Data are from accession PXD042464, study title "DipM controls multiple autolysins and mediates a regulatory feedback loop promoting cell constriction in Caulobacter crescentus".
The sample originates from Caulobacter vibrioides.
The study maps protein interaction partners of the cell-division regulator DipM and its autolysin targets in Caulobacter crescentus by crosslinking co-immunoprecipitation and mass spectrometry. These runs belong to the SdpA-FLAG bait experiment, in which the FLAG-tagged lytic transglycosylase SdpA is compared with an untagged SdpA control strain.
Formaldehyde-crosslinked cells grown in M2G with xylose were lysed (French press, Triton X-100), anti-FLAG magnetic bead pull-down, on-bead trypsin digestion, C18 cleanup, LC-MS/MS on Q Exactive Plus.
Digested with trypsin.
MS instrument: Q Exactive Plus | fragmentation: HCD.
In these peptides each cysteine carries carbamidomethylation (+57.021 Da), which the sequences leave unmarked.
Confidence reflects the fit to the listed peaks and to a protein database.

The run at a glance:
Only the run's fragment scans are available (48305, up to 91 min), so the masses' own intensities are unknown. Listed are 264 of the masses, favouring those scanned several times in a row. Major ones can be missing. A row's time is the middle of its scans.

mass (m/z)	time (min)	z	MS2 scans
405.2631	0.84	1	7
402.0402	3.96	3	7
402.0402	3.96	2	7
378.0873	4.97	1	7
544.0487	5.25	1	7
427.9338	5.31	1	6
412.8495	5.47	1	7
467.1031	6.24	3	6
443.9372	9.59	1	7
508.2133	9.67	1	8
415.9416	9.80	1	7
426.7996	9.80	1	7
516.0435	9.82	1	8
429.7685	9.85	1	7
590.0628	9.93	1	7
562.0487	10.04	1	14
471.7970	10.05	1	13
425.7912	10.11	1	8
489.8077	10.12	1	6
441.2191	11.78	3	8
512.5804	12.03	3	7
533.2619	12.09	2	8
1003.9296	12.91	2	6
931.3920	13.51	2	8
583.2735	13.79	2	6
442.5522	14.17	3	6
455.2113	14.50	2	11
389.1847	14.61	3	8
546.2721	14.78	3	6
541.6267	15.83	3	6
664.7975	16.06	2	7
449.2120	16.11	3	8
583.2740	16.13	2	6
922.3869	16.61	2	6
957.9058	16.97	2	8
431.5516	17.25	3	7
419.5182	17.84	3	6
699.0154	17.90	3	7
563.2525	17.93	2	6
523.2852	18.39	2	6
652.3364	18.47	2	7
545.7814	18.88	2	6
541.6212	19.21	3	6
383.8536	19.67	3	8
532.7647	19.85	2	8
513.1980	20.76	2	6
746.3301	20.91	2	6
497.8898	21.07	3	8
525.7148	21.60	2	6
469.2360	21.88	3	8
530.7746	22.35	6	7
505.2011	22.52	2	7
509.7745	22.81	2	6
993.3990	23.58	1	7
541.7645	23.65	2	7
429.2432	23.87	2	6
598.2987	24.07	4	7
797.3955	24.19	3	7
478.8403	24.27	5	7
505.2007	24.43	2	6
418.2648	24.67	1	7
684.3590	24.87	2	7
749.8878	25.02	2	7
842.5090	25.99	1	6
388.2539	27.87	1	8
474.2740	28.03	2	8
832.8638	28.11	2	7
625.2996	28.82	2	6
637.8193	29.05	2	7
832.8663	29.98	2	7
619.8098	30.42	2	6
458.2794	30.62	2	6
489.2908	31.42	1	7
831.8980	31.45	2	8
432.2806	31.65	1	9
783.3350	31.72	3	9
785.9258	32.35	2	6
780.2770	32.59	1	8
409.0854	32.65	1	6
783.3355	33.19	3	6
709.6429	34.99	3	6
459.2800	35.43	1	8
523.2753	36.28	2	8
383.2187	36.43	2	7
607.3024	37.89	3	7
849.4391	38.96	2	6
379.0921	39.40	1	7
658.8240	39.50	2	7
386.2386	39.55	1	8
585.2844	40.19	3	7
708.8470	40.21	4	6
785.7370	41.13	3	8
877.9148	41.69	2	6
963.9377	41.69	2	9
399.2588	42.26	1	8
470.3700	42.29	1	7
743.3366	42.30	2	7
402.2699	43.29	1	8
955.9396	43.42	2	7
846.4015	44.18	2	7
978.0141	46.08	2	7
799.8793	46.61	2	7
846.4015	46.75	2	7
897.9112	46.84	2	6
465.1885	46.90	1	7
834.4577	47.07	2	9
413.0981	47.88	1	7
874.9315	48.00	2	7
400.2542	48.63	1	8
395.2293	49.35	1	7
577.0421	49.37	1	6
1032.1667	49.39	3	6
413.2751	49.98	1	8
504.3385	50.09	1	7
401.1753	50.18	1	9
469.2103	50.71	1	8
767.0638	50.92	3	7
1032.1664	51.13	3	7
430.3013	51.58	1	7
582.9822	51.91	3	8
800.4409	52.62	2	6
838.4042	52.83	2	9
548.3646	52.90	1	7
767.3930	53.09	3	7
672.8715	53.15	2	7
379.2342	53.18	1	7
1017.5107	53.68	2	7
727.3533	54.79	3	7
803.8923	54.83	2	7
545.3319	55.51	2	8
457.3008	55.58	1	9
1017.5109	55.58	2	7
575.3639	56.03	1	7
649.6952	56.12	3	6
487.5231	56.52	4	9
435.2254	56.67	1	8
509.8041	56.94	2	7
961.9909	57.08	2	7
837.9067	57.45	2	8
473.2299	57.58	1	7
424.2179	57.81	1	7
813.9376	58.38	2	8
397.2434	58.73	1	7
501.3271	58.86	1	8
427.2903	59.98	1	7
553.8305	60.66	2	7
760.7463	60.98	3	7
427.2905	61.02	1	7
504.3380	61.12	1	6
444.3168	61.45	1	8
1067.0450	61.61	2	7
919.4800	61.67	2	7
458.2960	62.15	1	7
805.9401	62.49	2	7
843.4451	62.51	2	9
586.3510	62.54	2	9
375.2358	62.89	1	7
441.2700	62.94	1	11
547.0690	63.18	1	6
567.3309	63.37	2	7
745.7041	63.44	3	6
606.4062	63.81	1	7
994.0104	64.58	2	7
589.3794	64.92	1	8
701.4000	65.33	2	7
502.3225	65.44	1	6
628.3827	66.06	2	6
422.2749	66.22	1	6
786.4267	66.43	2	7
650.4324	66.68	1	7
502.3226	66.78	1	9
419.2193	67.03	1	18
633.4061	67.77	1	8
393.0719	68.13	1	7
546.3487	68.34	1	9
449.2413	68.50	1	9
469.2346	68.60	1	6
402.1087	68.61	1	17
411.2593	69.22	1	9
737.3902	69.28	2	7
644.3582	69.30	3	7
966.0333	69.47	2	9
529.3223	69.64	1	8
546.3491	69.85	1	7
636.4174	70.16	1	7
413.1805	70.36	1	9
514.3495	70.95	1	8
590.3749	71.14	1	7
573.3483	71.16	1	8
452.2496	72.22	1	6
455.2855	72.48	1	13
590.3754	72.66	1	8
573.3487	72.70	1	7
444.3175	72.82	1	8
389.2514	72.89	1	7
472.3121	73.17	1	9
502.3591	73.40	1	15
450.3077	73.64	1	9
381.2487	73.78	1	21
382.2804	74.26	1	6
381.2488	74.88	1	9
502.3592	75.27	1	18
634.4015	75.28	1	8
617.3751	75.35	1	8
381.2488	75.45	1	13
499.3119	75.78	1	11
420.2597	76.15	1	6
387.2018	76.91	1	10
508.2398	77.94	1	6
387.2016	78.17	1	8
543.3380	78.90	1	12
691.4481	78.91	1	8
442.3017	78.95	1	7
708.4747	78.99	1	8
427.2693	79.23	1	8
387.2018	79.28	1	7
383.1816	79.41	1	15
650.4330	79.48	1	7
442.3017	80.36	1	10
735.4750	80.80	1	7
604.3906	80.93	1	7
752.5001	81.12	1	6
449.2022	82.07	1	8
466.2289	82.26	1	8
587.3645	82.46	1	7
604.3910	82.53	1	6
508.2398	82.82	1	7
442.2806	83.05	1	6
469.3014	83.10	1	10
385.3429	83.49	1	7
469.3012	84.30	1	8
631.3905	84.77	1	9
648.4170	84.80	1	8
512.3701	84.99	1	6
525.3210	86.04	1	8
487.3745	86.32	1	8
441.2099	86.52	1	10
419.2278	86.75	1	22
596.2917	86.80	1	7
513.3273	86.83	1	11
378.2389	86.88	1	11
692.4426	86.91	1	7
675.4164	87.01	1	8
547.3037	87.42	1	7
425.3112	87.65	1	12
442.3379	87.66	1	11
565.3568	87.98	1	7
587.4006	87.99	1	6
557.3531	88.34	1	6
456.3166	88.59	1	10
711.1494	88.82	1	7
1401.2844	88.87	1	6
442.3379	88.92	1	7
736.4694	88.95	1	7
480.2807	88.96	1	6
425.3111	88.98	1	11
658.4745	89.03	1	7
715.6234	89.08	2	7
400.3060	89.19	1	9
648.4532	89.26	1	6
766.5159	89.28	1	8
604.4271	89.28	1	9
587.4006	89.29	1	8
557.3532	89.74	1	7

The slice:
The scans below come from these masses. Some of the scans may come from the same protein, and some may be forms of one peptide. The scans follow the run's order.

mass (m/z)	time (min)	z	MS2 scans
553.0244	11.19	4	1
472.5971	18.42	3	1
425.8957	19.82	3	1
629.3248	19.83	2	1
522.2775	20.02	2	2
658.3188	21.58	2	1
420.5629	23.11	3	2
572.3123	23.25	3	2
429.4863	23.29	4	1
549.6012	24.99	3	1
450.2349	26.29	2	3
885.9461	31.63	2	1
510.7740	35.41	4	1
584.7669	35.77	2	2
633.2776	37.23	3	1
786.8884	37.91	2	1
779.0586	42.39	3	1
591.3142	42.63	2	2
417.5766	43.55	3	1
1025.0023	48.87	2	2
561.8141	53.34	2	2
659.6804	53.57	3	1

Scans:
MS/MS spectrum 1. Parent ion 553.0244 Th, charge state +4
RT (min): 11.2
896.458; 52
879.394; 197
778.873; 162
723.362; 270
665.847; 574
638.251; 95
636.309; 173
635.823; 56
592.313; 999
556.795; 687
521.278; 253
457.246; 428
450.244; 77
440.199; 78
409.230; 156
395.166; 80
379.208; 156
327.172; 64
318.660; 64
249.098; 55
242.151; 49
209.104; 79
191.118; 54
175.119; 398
Best match: LQHAADQDFAAQPNRHPHR - 99%
Peak assignments: y1 at 175.119; y3 at 409.230; y7++ at 457.246; y9++ at 556.795; y10++ at 592.313; y11++ at 665.847; y12++ at 723.362; b2 at 242.151; b3 at 379.208; b4 at 450.244; b5 at 521.278; b6 at 636.309; b6++ at 318.660; b8 at 879.394; b8++ at 440.199; y7-NH3 at 896.458; y13-NH3++ at 778.873; internal HA at 209.104; internal HAAD at 395.166

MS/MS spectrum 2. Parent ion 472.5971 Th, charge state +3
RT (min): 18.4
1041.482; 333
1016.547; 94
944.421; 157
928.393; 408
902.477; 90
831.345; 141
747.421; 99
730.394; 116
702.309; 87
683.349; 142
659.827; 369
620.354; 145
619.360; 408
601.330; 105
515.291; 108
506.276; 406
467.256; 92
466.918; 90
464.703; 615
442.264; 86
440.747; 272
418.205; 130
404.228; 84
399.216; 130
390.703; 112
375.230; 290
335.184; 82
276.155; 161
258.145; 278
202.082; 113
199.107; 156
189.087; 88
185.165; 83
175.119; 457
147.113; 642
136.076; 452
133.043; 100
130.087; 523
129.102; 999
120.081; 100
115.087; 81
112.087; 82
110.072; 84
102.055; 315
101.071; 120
Best match: RETKGPQIMLSR - 99%
Peak assignments: y1 at 175.119; y3 at 375.230; y4 at 506.276; y5 at 619.360; y6 at 747.421; b4 at 515.291; b6++ at 335.184; b7++ at 399.216; y6-NH3 at 730.394; b7-NH3++ at 390.703; prec-NH3+++ at 466.918; immonium Q at 101.071; immonium E at 102.055; immonium R-NH3 at 112.087; prec-NH3+++ isotope at 467.256

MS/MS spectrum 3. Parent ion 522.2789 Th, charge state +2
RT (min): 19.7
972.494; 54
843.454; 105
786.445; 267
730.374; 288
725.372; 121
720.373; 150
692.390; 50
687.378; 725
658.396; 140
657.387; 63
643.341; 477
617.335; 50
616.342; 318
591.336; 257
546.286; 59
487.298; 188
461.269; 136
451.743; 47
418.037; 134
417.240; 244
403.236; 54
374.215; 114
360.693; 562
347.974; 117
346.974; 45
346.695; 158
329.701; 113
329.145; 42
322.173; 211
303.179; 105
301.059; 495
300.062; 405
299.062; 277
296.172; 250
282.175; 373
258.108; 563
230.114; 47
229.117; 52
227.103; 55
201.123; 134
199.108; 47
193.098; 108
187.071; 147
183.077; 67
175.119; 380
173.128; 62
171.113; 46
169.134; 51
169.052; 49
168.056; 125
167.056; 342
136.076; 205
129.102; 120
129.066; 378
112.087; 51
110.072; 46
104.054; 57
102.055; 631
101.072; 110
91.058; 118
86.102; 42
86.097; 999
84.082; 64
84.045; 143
Best match: AGEVAELAQR - 99%
Peak assignments: y1 at 175.119; y2 at 303.179; y3 at 374.215; y4 at 487.298; y5 at 616.342; y6 at 687.378; y7 at 786.445; b2 at 129.066; b3 at 258.108; a2 at 101.072; a3 at 230.114; immonium E-H2O at 84.045; immonium L/I at 86.097; immonium E at 102.055; immonium R-NH3 at 112.087

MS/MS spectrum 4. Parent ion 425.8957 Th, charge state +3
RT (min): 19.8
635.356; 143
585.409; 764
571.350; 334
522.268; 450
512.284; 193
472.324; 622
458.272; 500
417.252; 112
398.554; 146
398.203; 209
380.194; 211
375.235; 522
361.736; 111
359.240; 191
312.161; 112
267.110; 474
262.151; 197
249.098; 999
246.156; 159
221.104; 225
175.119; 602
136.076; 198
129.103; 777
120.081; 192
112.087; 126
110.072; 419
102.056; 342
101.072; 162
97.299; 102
Best match: ETKGPQIM(ox)LSR - 99%
Peak assignments: y1 at 175.119; y2 at 262.151; y3 at 375.235; y4 at 522.268; y5 at 635.356; y4-CH4SO at 458.272; b4-H2O at 398.203; b6-H2O++ at 312.161; a1 at 102.056; immonium Q at 101.072; immonium R-NH3 at 112.087
Probable second peptide in the scan: EHILLAR, 2+, precursor 426.26. Ions: y2 at 246.156; b2 at 267.110; y3 at 359.240; b3 at 380.194; y4 at 472.324; y5 at 585.409

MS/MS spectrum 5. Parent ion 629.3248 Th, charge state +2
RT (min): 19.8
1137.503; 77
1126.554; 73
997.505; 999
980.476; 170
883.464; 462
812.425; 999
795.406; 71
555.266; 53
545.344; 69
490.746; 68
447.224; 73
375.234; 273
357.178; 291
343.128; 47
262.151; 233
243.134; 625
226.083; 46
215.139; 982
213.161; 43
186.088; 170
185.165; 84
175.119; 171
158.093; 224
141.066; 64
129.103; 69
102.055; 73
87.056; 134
Best match: unassigned

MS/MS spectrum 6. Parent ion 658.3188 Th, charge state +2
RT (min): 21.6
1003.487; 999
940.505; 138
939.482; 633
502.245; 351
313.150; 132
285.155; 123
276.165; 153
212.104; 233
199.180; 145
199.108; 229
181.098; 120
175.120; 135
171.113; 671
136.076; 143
Best match: GGPTPDQVEIM(ox)R - 90%
Peak assignments: y1 at 175.120; y8 at 1003.487; y8++ at 502.245; b3 at 212.104; b4 at 313.150; a4 at 285.155; internal PT-CO at 171.113; internal PT-H2O at 181.098; internal PT at 199.108

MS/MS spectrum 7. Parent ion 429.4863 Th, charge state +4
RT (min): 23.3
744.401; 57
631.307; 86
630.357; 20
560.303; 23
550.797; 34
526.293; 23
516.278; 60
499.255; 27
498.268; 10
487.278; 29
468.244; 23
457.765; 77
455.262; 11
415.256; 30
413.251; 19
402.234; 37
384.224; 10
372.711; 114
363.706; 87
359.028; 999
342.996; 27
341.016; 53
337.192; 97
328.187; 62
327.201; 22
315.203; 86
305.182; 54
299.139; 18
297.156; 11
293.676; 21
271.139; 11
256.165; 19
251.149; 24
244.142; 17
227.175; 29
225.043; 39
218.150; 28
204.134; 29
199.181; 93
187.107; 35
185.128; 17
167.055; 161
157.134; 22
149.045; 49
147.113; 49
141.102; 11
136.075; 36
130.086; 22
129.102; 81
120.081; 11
Best match: HLVHVSAIGADVNSPAK - 99%
Peak assignments: y1 at 147.113; y2 at 218.150; y3 at 315.203; y4 at 402.234; y5 at 516.278; b2 at 251.149; b4 at 487.278; b4++ at 244.142; b5++ at 293.676; b6++ at 337.192; b7++ at 372.711; b9++ at 457.765; b11++ at 550.797; y1-H2O at 129.102; y1-NH3 at 130.086; y4-H2O at 384.224; y5-H2O at 498.268; y5-NH3 at 499.255; b6-H2O++ at 328.187; b7-H2O++ at 363.706
Probable second peptide in the scan: LAAAQAAMANKVE, 3+, precursor 429.90. Ions: b2 at 185.128; b3 at 256.165; b4 at 327.201; b5 at 455.262; y5 at 560.303

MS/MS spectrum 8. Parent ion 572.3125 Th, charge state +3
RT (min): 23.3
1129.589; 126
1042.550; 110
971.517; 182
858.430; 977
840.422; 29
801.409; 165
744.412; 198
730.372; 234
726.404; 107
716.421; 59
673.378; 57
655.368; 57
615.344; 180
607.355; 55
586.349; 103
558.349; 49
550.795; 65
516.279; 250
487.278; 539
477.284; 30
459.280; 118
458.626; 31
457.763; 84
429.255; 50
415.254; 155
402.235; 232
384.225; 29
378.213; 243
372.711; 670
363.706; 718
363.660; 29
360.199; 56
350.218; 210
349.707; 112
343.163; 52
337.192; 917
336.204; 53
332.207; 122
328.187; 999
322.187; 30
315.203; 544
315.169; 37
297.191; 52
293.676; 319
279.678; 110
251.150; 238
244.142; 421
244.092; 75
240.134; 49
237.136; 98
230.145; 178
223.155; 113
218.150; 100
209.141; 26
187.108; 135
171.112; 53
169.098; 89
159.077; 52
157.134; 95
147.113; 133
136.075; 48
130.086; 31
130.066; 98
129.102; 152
The same neutral mass as scan 7, at another charge and at about the same time. Recurring here: that scan's b7++, b9++, b11++, y1, y2, y3, y4 and y5.
Best match: HLVHVSAIGADVNSPAK - 99%
Peak assignments: y1 at 147.113; y2 at 218.150; y3 at 315.203; y4 at 402.235; y5 at 516.279; y6 at 615.344; y7 at 730.372; y8 at 801.409; y9 at 858.430; y10 at 971.517; y11 at 1042.550; y12 at 1129.589; b2 at 251.150; b3 at 350.218; b4 at 487.278; b4++ at 244.142; b5 at 586.349; b5++ at 293.676; b6 at 673.378; b6++ at 337.192; b7 at 744.412; b7++ at 372.711; b8++ at 429.255; b9++ at 457.763; b11++ at 550.795; y1-H2O at 129.102; y1-NH3 at 130.086; y3-H2O at 297.191; y4-H2O at 384.225; y9-H2O at 840.422; b3-H2O at 332.207; b6-H2O at 655.368; b6-H2O++ at 328.187; b7-H2O at 726.404; b7-H2O++ at 363.706; a2 at 223.155; a4 at 459.280; a5 at 558.349; a7 at 716.421; internal SA at 159.077; internal PA at 169.098; internal IG at 171.112; internal VS at 187.108; internal VH-CO at 209.141; internal VH at 237.136; internal GAD at 244.092; internal VHV at 336.204; internal GADV at 343.163

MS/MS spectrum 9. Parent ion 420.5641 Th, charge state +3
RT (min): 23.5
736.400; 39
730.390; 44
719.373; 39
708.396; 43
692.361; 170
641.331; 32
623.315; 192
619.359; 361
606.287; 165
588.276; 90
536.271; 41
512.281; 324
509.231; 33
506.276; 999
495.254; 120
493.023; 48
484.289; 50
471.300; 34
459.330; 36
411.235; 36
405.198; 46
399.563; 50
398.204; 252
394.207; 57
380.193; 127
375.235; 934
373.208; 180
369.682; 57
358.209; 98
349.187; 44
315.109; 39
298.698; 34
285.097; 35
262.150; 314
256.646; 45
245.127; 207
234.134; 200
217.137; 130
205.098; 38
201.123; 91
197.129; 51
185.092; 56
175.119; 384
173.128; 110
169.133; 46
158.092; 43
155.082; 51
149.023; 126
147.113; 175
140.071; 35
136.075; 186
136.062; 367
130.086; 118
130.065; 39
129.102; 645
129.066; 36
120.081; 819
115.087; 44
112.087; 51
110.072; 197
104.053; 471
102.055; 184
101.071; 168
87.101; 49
Against scan 4, the neutral mass is about 15.99 Da lighter. Shared peaks include that scan's y1, y2 and y3. Shifted by that mass: that scan's y4 to 506.276, y5 to 619.359.
Best match: ETKGPQIMLSR - 99%
Peak assignments: y1 at 175.119; y2 at 262.150; y3 at 375.235; y4 at 506.276; y5 at 619.359; b6 at 641.331; y1-NH3 at 158.092; y2-NH3 at 245.127; y3-NH3 at 358.209; y6-NH3 at 730.390; b4-H2O at 398.204; b5-H2O at 495.254; b6-H2O at 623.315; b7-H2O at 736.400; a1 at 102.055; internal GP at 155.082; internal LS-CO at 173.128; internal LS at 201.123; internal KGPQ at 411.235; immonium Q at 101.071; immonium M at 104.053; immonium R-NH3 at 112.087

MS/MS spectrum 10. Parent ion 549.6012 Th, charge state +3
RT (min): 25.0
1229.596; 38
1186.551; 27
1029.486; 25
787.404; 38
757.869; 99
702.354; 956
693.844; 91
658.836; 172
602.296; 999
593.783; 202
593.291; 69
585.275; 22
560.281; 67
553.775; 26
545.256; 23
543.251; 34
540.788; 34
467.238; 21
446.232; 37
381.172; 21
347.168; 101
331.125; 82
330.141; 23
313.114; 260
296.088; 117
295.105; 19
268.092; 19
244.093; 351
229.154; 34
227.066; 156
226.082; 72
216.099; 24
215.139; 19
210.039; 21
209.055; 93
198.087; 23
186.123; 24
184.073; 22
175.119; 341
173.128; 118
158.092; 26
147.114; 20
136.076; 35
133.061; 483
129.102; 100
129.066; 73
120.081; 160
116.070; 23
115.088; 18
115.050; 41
Best match: DQSIPRENFNVGDR - 99%
Peak assignments: y1 at 175.119; y3 at 347.168; y4 at 446.232; y5 at 560.281; y9++ at 553.775; y10++ at 602.296; y11++ at 658.836; y12++ at 702.354; b2 at 244.093; b3 at 331.125; y1-NH3 at 158.092; y3-NH3 at 330.141; y5-NH3 at 543.251; y9-NH3++ at 545.256; y10-NH3 at 1186.551; y10-H2O++ at 593.291; y10-NH3++ at 593.783; y12-NH3++ at 693.844; y13-NH3++ at 757.869; b2-H2O at 226.082; b2-NH3 at 227.066; b3-H2O at 313.114; a2 at 216.099; immonium F at 120.081

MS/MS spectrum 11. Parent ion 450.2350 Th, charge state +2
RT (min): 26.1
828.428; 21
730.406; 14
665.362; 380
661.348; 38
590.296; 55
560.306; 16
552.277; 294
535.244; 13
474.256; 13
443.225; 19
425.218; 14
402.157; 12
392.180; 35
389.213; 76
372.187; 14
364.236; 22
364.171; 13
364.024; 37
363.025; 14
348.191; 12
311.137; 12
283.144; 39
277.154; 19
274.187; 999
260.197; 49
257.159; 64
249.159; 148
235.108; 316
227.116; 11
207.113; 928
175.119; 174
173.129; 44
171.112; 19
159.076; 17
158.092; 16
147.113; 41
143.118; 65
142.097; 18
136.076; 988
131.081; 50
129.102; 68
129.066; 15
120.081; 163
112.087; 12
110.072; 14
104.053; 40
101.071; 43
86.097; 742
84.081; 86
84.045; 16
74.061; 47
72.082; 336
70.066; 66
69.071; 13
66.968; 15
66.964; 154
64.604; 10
Best match: AYIYDVR - 99%
Peak assignments: y1 at 175.119; y2 at 274.187; y3 at 389.213; y4 at 552.277; y5 at 665.362; y6 at 828.428; b2 at 235.108; b3 at 348.191; y1-NH3 at 158.092; y2-NH3 at 257.159; y3-NH3 at 372.187; a2 at 207.113; internal YI-CO at 249.159; internal YI at 277.154; internal IYD at 392.180; immonium V at 72.082; immonium L/I at 86.097; immonium R-NH3 at 112.087; immonium Y at 136.076

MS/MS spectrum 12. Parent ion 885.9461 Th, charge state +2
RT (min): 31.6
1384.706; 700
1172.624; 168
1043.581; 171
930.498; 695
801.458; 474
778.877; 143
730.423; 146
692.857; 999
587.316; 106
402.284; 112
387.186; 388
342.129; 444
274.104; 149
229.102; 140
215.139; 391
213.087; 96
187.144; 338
Best match: LTGDPDEIEANVDKVR - 99%
Peak assignments: y3 at 402.284; y6 at 730.423; y7 at 801.458; y8 at 930.498; y9 at 1043.581; y10 at 1172.624; y12 at 1384.706; y12++ at 692.857; y14++ at 778.877; b2 at 215.139; b4 at 387.186; a2 at 187.144; internal DP at 213.087; internal TGD at 274.104; internal PDE at 342.129

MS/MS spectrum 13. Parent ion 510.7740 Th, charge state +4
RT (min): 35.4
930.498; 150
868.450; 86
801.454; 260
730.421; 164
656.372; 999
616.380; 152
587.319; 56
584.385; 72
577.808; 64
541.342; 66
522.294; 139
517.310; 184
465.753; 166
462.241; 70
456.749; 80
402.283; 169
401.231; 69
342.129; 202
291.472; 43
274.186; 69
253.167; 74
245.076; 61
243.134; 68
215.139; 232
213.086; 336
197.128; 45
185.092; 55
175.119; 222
Against scan 12, this peptide measures about 269.19 Da heavier. Shared peaks include scan 12's y3, y6, y7 and y8. Moved by the same mass: that scan's b4 to 656.372 (b6 here).
Best match: IRLTGDPDEIEANVDKVR - 99%
Peak assignments: y1 at 175.119; y2 at 274.186; y3 at 402.283; y4 at 517.310; y5 at 616.380; y6 at 730.421; y7 at 801.454; y7++ at 401.231; y8 at 930.498; y8++ at 465.753; y9++ at 522.294; y12+++ at 462.241; b5 at 541.342; b6 at 656.372; b8 at 868.450; y8-H2O++ at 456.749; y10-H2O++ at 577.808; b2-NH3 at 253.167; internal DP-CO at 185.092; internal LT-H2O at 197.128; internal DP at 213.086; internal LT at 215.139; internal EI at 243.134; internal DE at 245.076; internal PDE at 342.129

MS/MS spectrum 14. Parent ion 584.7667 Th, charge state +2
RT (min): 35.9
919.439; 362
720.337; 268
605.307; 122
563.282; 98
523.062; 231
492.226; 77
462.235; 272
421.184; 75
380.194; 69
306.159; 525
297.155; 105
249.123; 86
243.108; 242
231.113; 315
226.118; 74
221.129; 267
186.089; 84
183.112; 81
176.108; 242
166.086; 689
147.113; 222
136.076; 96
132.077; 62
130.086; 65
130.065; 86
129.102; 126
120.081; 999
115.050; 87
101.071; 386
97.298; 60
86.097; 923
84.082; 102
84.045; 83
Best match: GGQYAETPAGAF - 90%
Peak assignments: y1 at 166.086; y5 at 462.235; y6 at 563.282; b2 at 115.050; b3 at 243.108; internal PAG at 226.118; internal PAGA at 297.155; immonium E-H2O at 84.045; immonium Q at 101.071; immonium F at 120.081; immonium Y at 136.076
Probable second peptide in the scan: FTAQDIADMR, 2+, precursor 584.28. Ions: b2 at 249.123; y2 at 306.159; y3 at 421.184; y4 at 492.226; y5 at 605.307; y6 at 720.337

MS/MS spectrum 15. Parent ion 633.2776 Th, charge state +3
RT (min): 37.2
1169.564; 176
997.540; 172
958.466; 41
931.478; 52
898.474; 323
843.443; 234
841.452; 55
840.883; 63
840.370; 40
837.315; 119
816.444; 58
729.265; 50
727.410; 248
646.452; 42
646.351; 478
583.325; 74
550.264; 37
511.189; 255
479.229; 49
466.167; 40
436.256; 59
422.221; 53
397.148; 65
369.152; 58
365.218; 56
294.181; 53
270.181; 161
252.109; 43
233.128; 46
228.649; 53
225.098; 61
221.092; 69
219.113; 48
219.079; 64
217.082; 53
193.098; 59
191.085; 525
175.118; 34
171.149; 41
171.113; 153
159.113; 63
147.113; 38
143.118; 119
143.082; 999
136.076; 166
Best match: SMGDSHNPNDPYFAAFK - 99%
Peak assignments: y1 at 147.113; y2 at 294.181; y3 at 365.218; y4 at 436.256; y5 at 583.325; y7 at 843.443; y7++ at 422.221; y8 at 958.466; y10 at 1169.564; y15++ at 840.370; b2 at 219.079; b7 at 729.265; a2 at 191.085; internal GDSH at 397.148; internal PYFA at 479.229; internal PYFAA at 550.264; immonium Y at 136.076

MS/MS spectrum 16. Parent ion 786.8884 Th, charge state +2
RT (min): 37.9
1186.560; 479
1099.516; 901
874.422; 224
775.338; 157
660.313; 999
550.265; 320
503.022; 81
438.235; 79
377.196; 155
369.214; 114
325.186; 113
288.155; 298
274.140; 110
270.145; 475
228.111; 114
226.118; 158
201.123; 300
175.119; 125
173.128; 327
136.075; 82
Best match: SLSVSPQVDPADMAR - 99%
Peak assignments: y1 at 175.119; y3 at 377.196; y6 at 660.313; y7 at 775.338; y10 at 1099.516; y10++ at 550.265; y11 at 1186.560; b2 at 201.123; b3 at 288.155; b3-H2O at 270.145; b4-H2O at 369.214; a2 at 173.128; internal PQ at 226.118; internal SVS at 274.140; internal PQV at 325.186

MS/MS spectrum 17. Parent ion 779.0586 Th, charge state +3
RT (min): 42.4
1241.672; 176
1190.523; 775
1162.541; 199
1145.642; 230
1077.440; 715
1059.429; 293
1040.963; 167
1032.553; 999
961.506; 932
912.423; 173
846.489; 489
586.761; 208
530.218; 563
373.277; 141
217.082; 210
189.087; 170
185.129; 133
Best match: SEETRDSNGTLLADGDTVTLIK - 90%
Peak assignments: y3 at 373.277; y8 at 846.489; y9 at 961.506; y10 at 1032.553; y11 at 1145.642; b2 at 217.082; b10 at 1077.440; b11 at 1190.523; b10-H2O at 1059.429; b10-H2O++ at 530.218; b11-H2O++ at 586.761; a2 at 189.087; internal LA at 185.129

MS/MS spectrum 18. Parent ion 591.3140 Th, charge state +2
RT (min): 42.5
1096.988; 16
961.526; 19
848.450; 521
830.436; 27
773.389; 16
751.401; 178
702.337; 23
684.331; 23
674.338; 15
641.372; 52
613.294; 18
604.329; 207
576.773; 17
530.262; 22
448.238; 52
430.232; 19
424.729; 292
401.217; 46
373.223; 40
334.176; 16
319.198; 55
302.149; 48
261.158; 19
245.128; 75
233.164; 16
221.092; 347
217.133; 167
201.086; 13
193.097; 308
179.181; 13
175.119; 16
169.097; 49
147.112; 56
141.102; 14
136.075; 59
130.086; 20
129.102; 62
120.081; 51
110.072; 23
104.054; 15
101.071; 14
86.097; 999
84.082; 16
Best match: GYIPFGVETAK - 99%
Peak assignments: y1 at 147.112; y3 at 319.198; y4 at 448.238; y6 at 604.329; y7 at 751.401; y8 at 848.450; y8++ at 424.729; y9 at 961.526; b2 at 221.092; b3 at 334.176; y1-H2O at 129.102; y1-NH3 at 130.086; y4-H2O at 430.232; y8-H2O at 830.436; a2 at 193.097; internal PF-CO at 217.133; internal PF at 245.128; internal PFG at 302.149; internal PFGV at 401.217; internal PFGVE at 530.262; immonium K-NH3 at 84.082; immonium L/I at 86.097; immonium F at 120.081; immonium Y at 136.075

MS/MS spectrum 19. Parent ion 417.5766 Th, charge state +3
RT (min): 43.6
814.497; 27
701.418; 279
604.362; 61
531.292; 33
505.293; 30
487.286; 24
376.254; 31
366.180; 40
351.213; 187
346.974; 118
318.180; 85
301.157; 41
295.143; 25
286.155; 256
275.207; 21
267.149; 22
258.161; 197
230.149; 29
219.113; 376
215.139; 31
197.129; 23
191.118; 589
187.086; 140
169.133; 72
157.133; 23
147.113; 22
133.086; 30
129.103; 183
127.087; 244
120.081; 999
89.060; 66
Best match: AFFALPVETKK - 99%
Peak assignments: y1 at 147.113; y2 at 275.207; y3 at 376.254; y4 at 505.293; y5 at 604.362; y6 at 701.418; y6++ at 351.213; y7 at 814.497; b2 at 219.113; b3 at 366.180; y1-H2O at 129.103; y4-H2O at 487.286; a2 at 191.118; internal PV-CO at 169.133; internal PV at 197.129; internal TK at 230.149; internal FF-CO at 267.149; internal FF at 295.143; immonium F at 120.081

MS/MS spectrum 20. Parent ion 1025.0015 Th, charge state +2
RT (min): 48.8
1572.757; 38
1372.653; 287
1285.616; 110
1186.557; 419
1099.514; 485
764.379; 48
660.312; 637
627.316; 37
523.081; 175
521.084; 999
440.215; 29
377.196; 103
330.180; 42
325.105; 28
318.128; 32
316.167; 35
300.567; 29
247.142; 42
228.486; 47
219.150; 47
Against scan 16, the neutral mass is about 476.23 Da heavier. The peaks in common include that scan's y3, y6, y10 and y11. Shifted by that mass: that scan's b3 to 764.379 (b7 here).
Best match: FVTESLSVSPQVDPADMAR - 90%
Peak assignments: y3 at 377.196; y6 at 660.312; y10 at 1099.514; y11 at 1186.557; y12 at 1285.616; y13 at 1372.653; y15 at 1572.757; b2 at 247.142; b7 at 764.379; b3-H2O at 330.180; a2 at 219.150; internal TES at 318.128; internal PQVD at 440.215

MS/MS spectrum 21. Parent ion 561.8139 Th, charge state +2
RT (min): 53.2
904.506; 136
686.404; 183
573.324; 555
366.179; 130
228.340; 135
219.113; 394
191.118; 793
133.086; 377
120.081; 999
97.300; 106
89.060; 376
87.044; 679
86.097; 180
Against scan 19, this peptide measures about 128.09 Da lighter. The peaks in common include that scan's b2 and b3. Moved by the same mass: scan 19's y6 to 573.324 (y5 here), y7 to 686.404 (y6 here).
Best match: AFFALPVETK - 90%
Peak assignments: y5 at 573.324; y6 at 686.404; y8 at 904.506; b2 at 219.113; b3 at 366.179; a2 at 191.118; immonium L/I at 86.097; immonium F at 120.081

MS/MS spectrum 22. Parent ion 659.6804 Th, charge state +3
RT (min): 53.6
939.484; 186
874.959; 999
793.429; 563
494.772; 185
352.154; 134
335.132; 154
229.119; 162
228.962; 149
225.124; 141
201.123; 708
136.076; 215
Best match: VEYGNVIVDLGRGEGIMR - 60%; anything else - 40%
Peak assignments: y9++ at 494.772; y15++ at 793.429; y16++ at 874.959; y17++ at 939.484; b2 at 229.119; a2 at 201.123; immonium Y at 136.076

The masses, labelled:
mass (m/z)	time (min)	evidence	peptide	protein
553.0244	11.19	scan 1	LQHAADQDFAAQPNRHPHR	ABC transporter permease (A0A0H3C8G6)
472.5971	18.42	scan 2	RETKGPQIMLSR	nusA
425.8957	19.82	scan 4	ETKGPQIM(ox)LSR	nusA
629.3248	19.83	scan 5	not assigned	-
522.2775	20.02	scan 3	AGEVAELAQR	MCP-signal associated domain protein (A0A0H3CB44)
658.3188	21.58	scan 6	GGPTPDQVEIM(ox)R	Phosphatase (A0A0H3C6T6)
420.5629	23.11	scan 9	ETKGPQIMLSR	nusA
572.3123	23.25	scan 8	HLVHVSAIGADVNSPAK	NADH-ubiquinone oxidoreductase subunit (A0A0H3CCA7)
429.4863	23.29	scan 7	HLVHVSAIGADVNSPAK	NADH-ubiquinone oxidoreductase subunit (A0A0H3CCA7)
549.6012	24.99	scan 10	DQSIPRENFNVGDR	nusA
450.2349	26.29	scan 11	AYIYDVR	nusA
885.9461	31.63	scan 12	LTGDPDEIEANVDKVR	Alkylphosphonate utilization operon protein PhnA (A0A0H3CBE6)
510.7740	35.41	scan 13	IRLTGDPDEIEANVDKVR	Alkylphosphonate utilization operon protein PhnA (A0A0H3CBE6)
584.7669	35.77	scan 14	GGQYAETPAGAF	NADH-ubiquinone oxidoreductase subunit (A0A0H3CCA7)
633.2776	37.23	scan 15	SMGDSHNPNDPYFAAFK	ABC transporter permease (A0A0H3C8G6)
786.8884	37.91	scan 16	SLSVSPQVDPADMAR	Phosphatase (A0A0H3C6T6)
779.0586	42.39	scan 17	SEETRDSNGTLLADGDTVTLIK	Alkylphosphonate utilization operon protein PhnA (A0A0H3CBE6)
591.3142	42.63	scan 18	GYIPFGVETAK	2-oxoglutarate-dependent ethylene/succinate-forming enzyme (A0A0H3C4P2)
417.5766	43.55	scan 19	AFFALPVETKK	2-oxoglutarate-dependent ethylene/succinate-forming enzyme (A0A0H3C4P2)
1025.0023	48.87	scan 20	FVTESLSVSPQVDPADMAR	Phosphatase (A0A0H3C6T6)
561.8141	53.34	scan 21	AFFALPVETK	2-oxoglutarate-dependent ethylene/succinate-forming enzyme (A0A0H3C4P2)
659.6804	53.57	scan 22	VEYGNVIVDLGRGEGIMR (uncertain)	nusA, if the peptide is right

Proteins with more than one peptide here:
- Scans 1 and 15: 2 peptides of ABC transporter permease (CCNA_01587, A0A0H3C8G6). These scans cover residues 53-71 and 285-301 of its 482 residues.
- Scans 2, 4, 9, 10 and 11: 4 peptides of Transcription termination/antitermination protein NusA (nusA, A0A0H3C3M7). These scans cover residues 174-187 and 190-208 of its 548 residues. Scan 22 may belong here too.
- Scans 6, 16 and 20: 3 peptides of Phosphatase (CCNA_00973, A0A0H3C6T6). These scans cover residues 6-24 and 69-80 of its 135 residues.
- Scans 7, 8 and 14: 2 peptides of NADH-ubiquinone oxidoreductase subunit (CCNA_03718, A0A0H3CCA7). These scans cover residues 111-127 and 308-319 of its 319 residues.
- Scans 12, 13 and 17: 3 peptides of Alkylphosphonate utilization operon protein PhnA (CCNA_03100, A0A0H3CBE6). These scans cover residues 2-23 and 44-61 of its 73 residues.
- Scans 18, 19 and 21: 3 peptides of 2-oxoglutarate-dependent ethylene/succinate-forming enzyme (CCNA_00200, A0A0H3C4P2). These scans cover residues 56-66 and 77-87 of its 311 residues.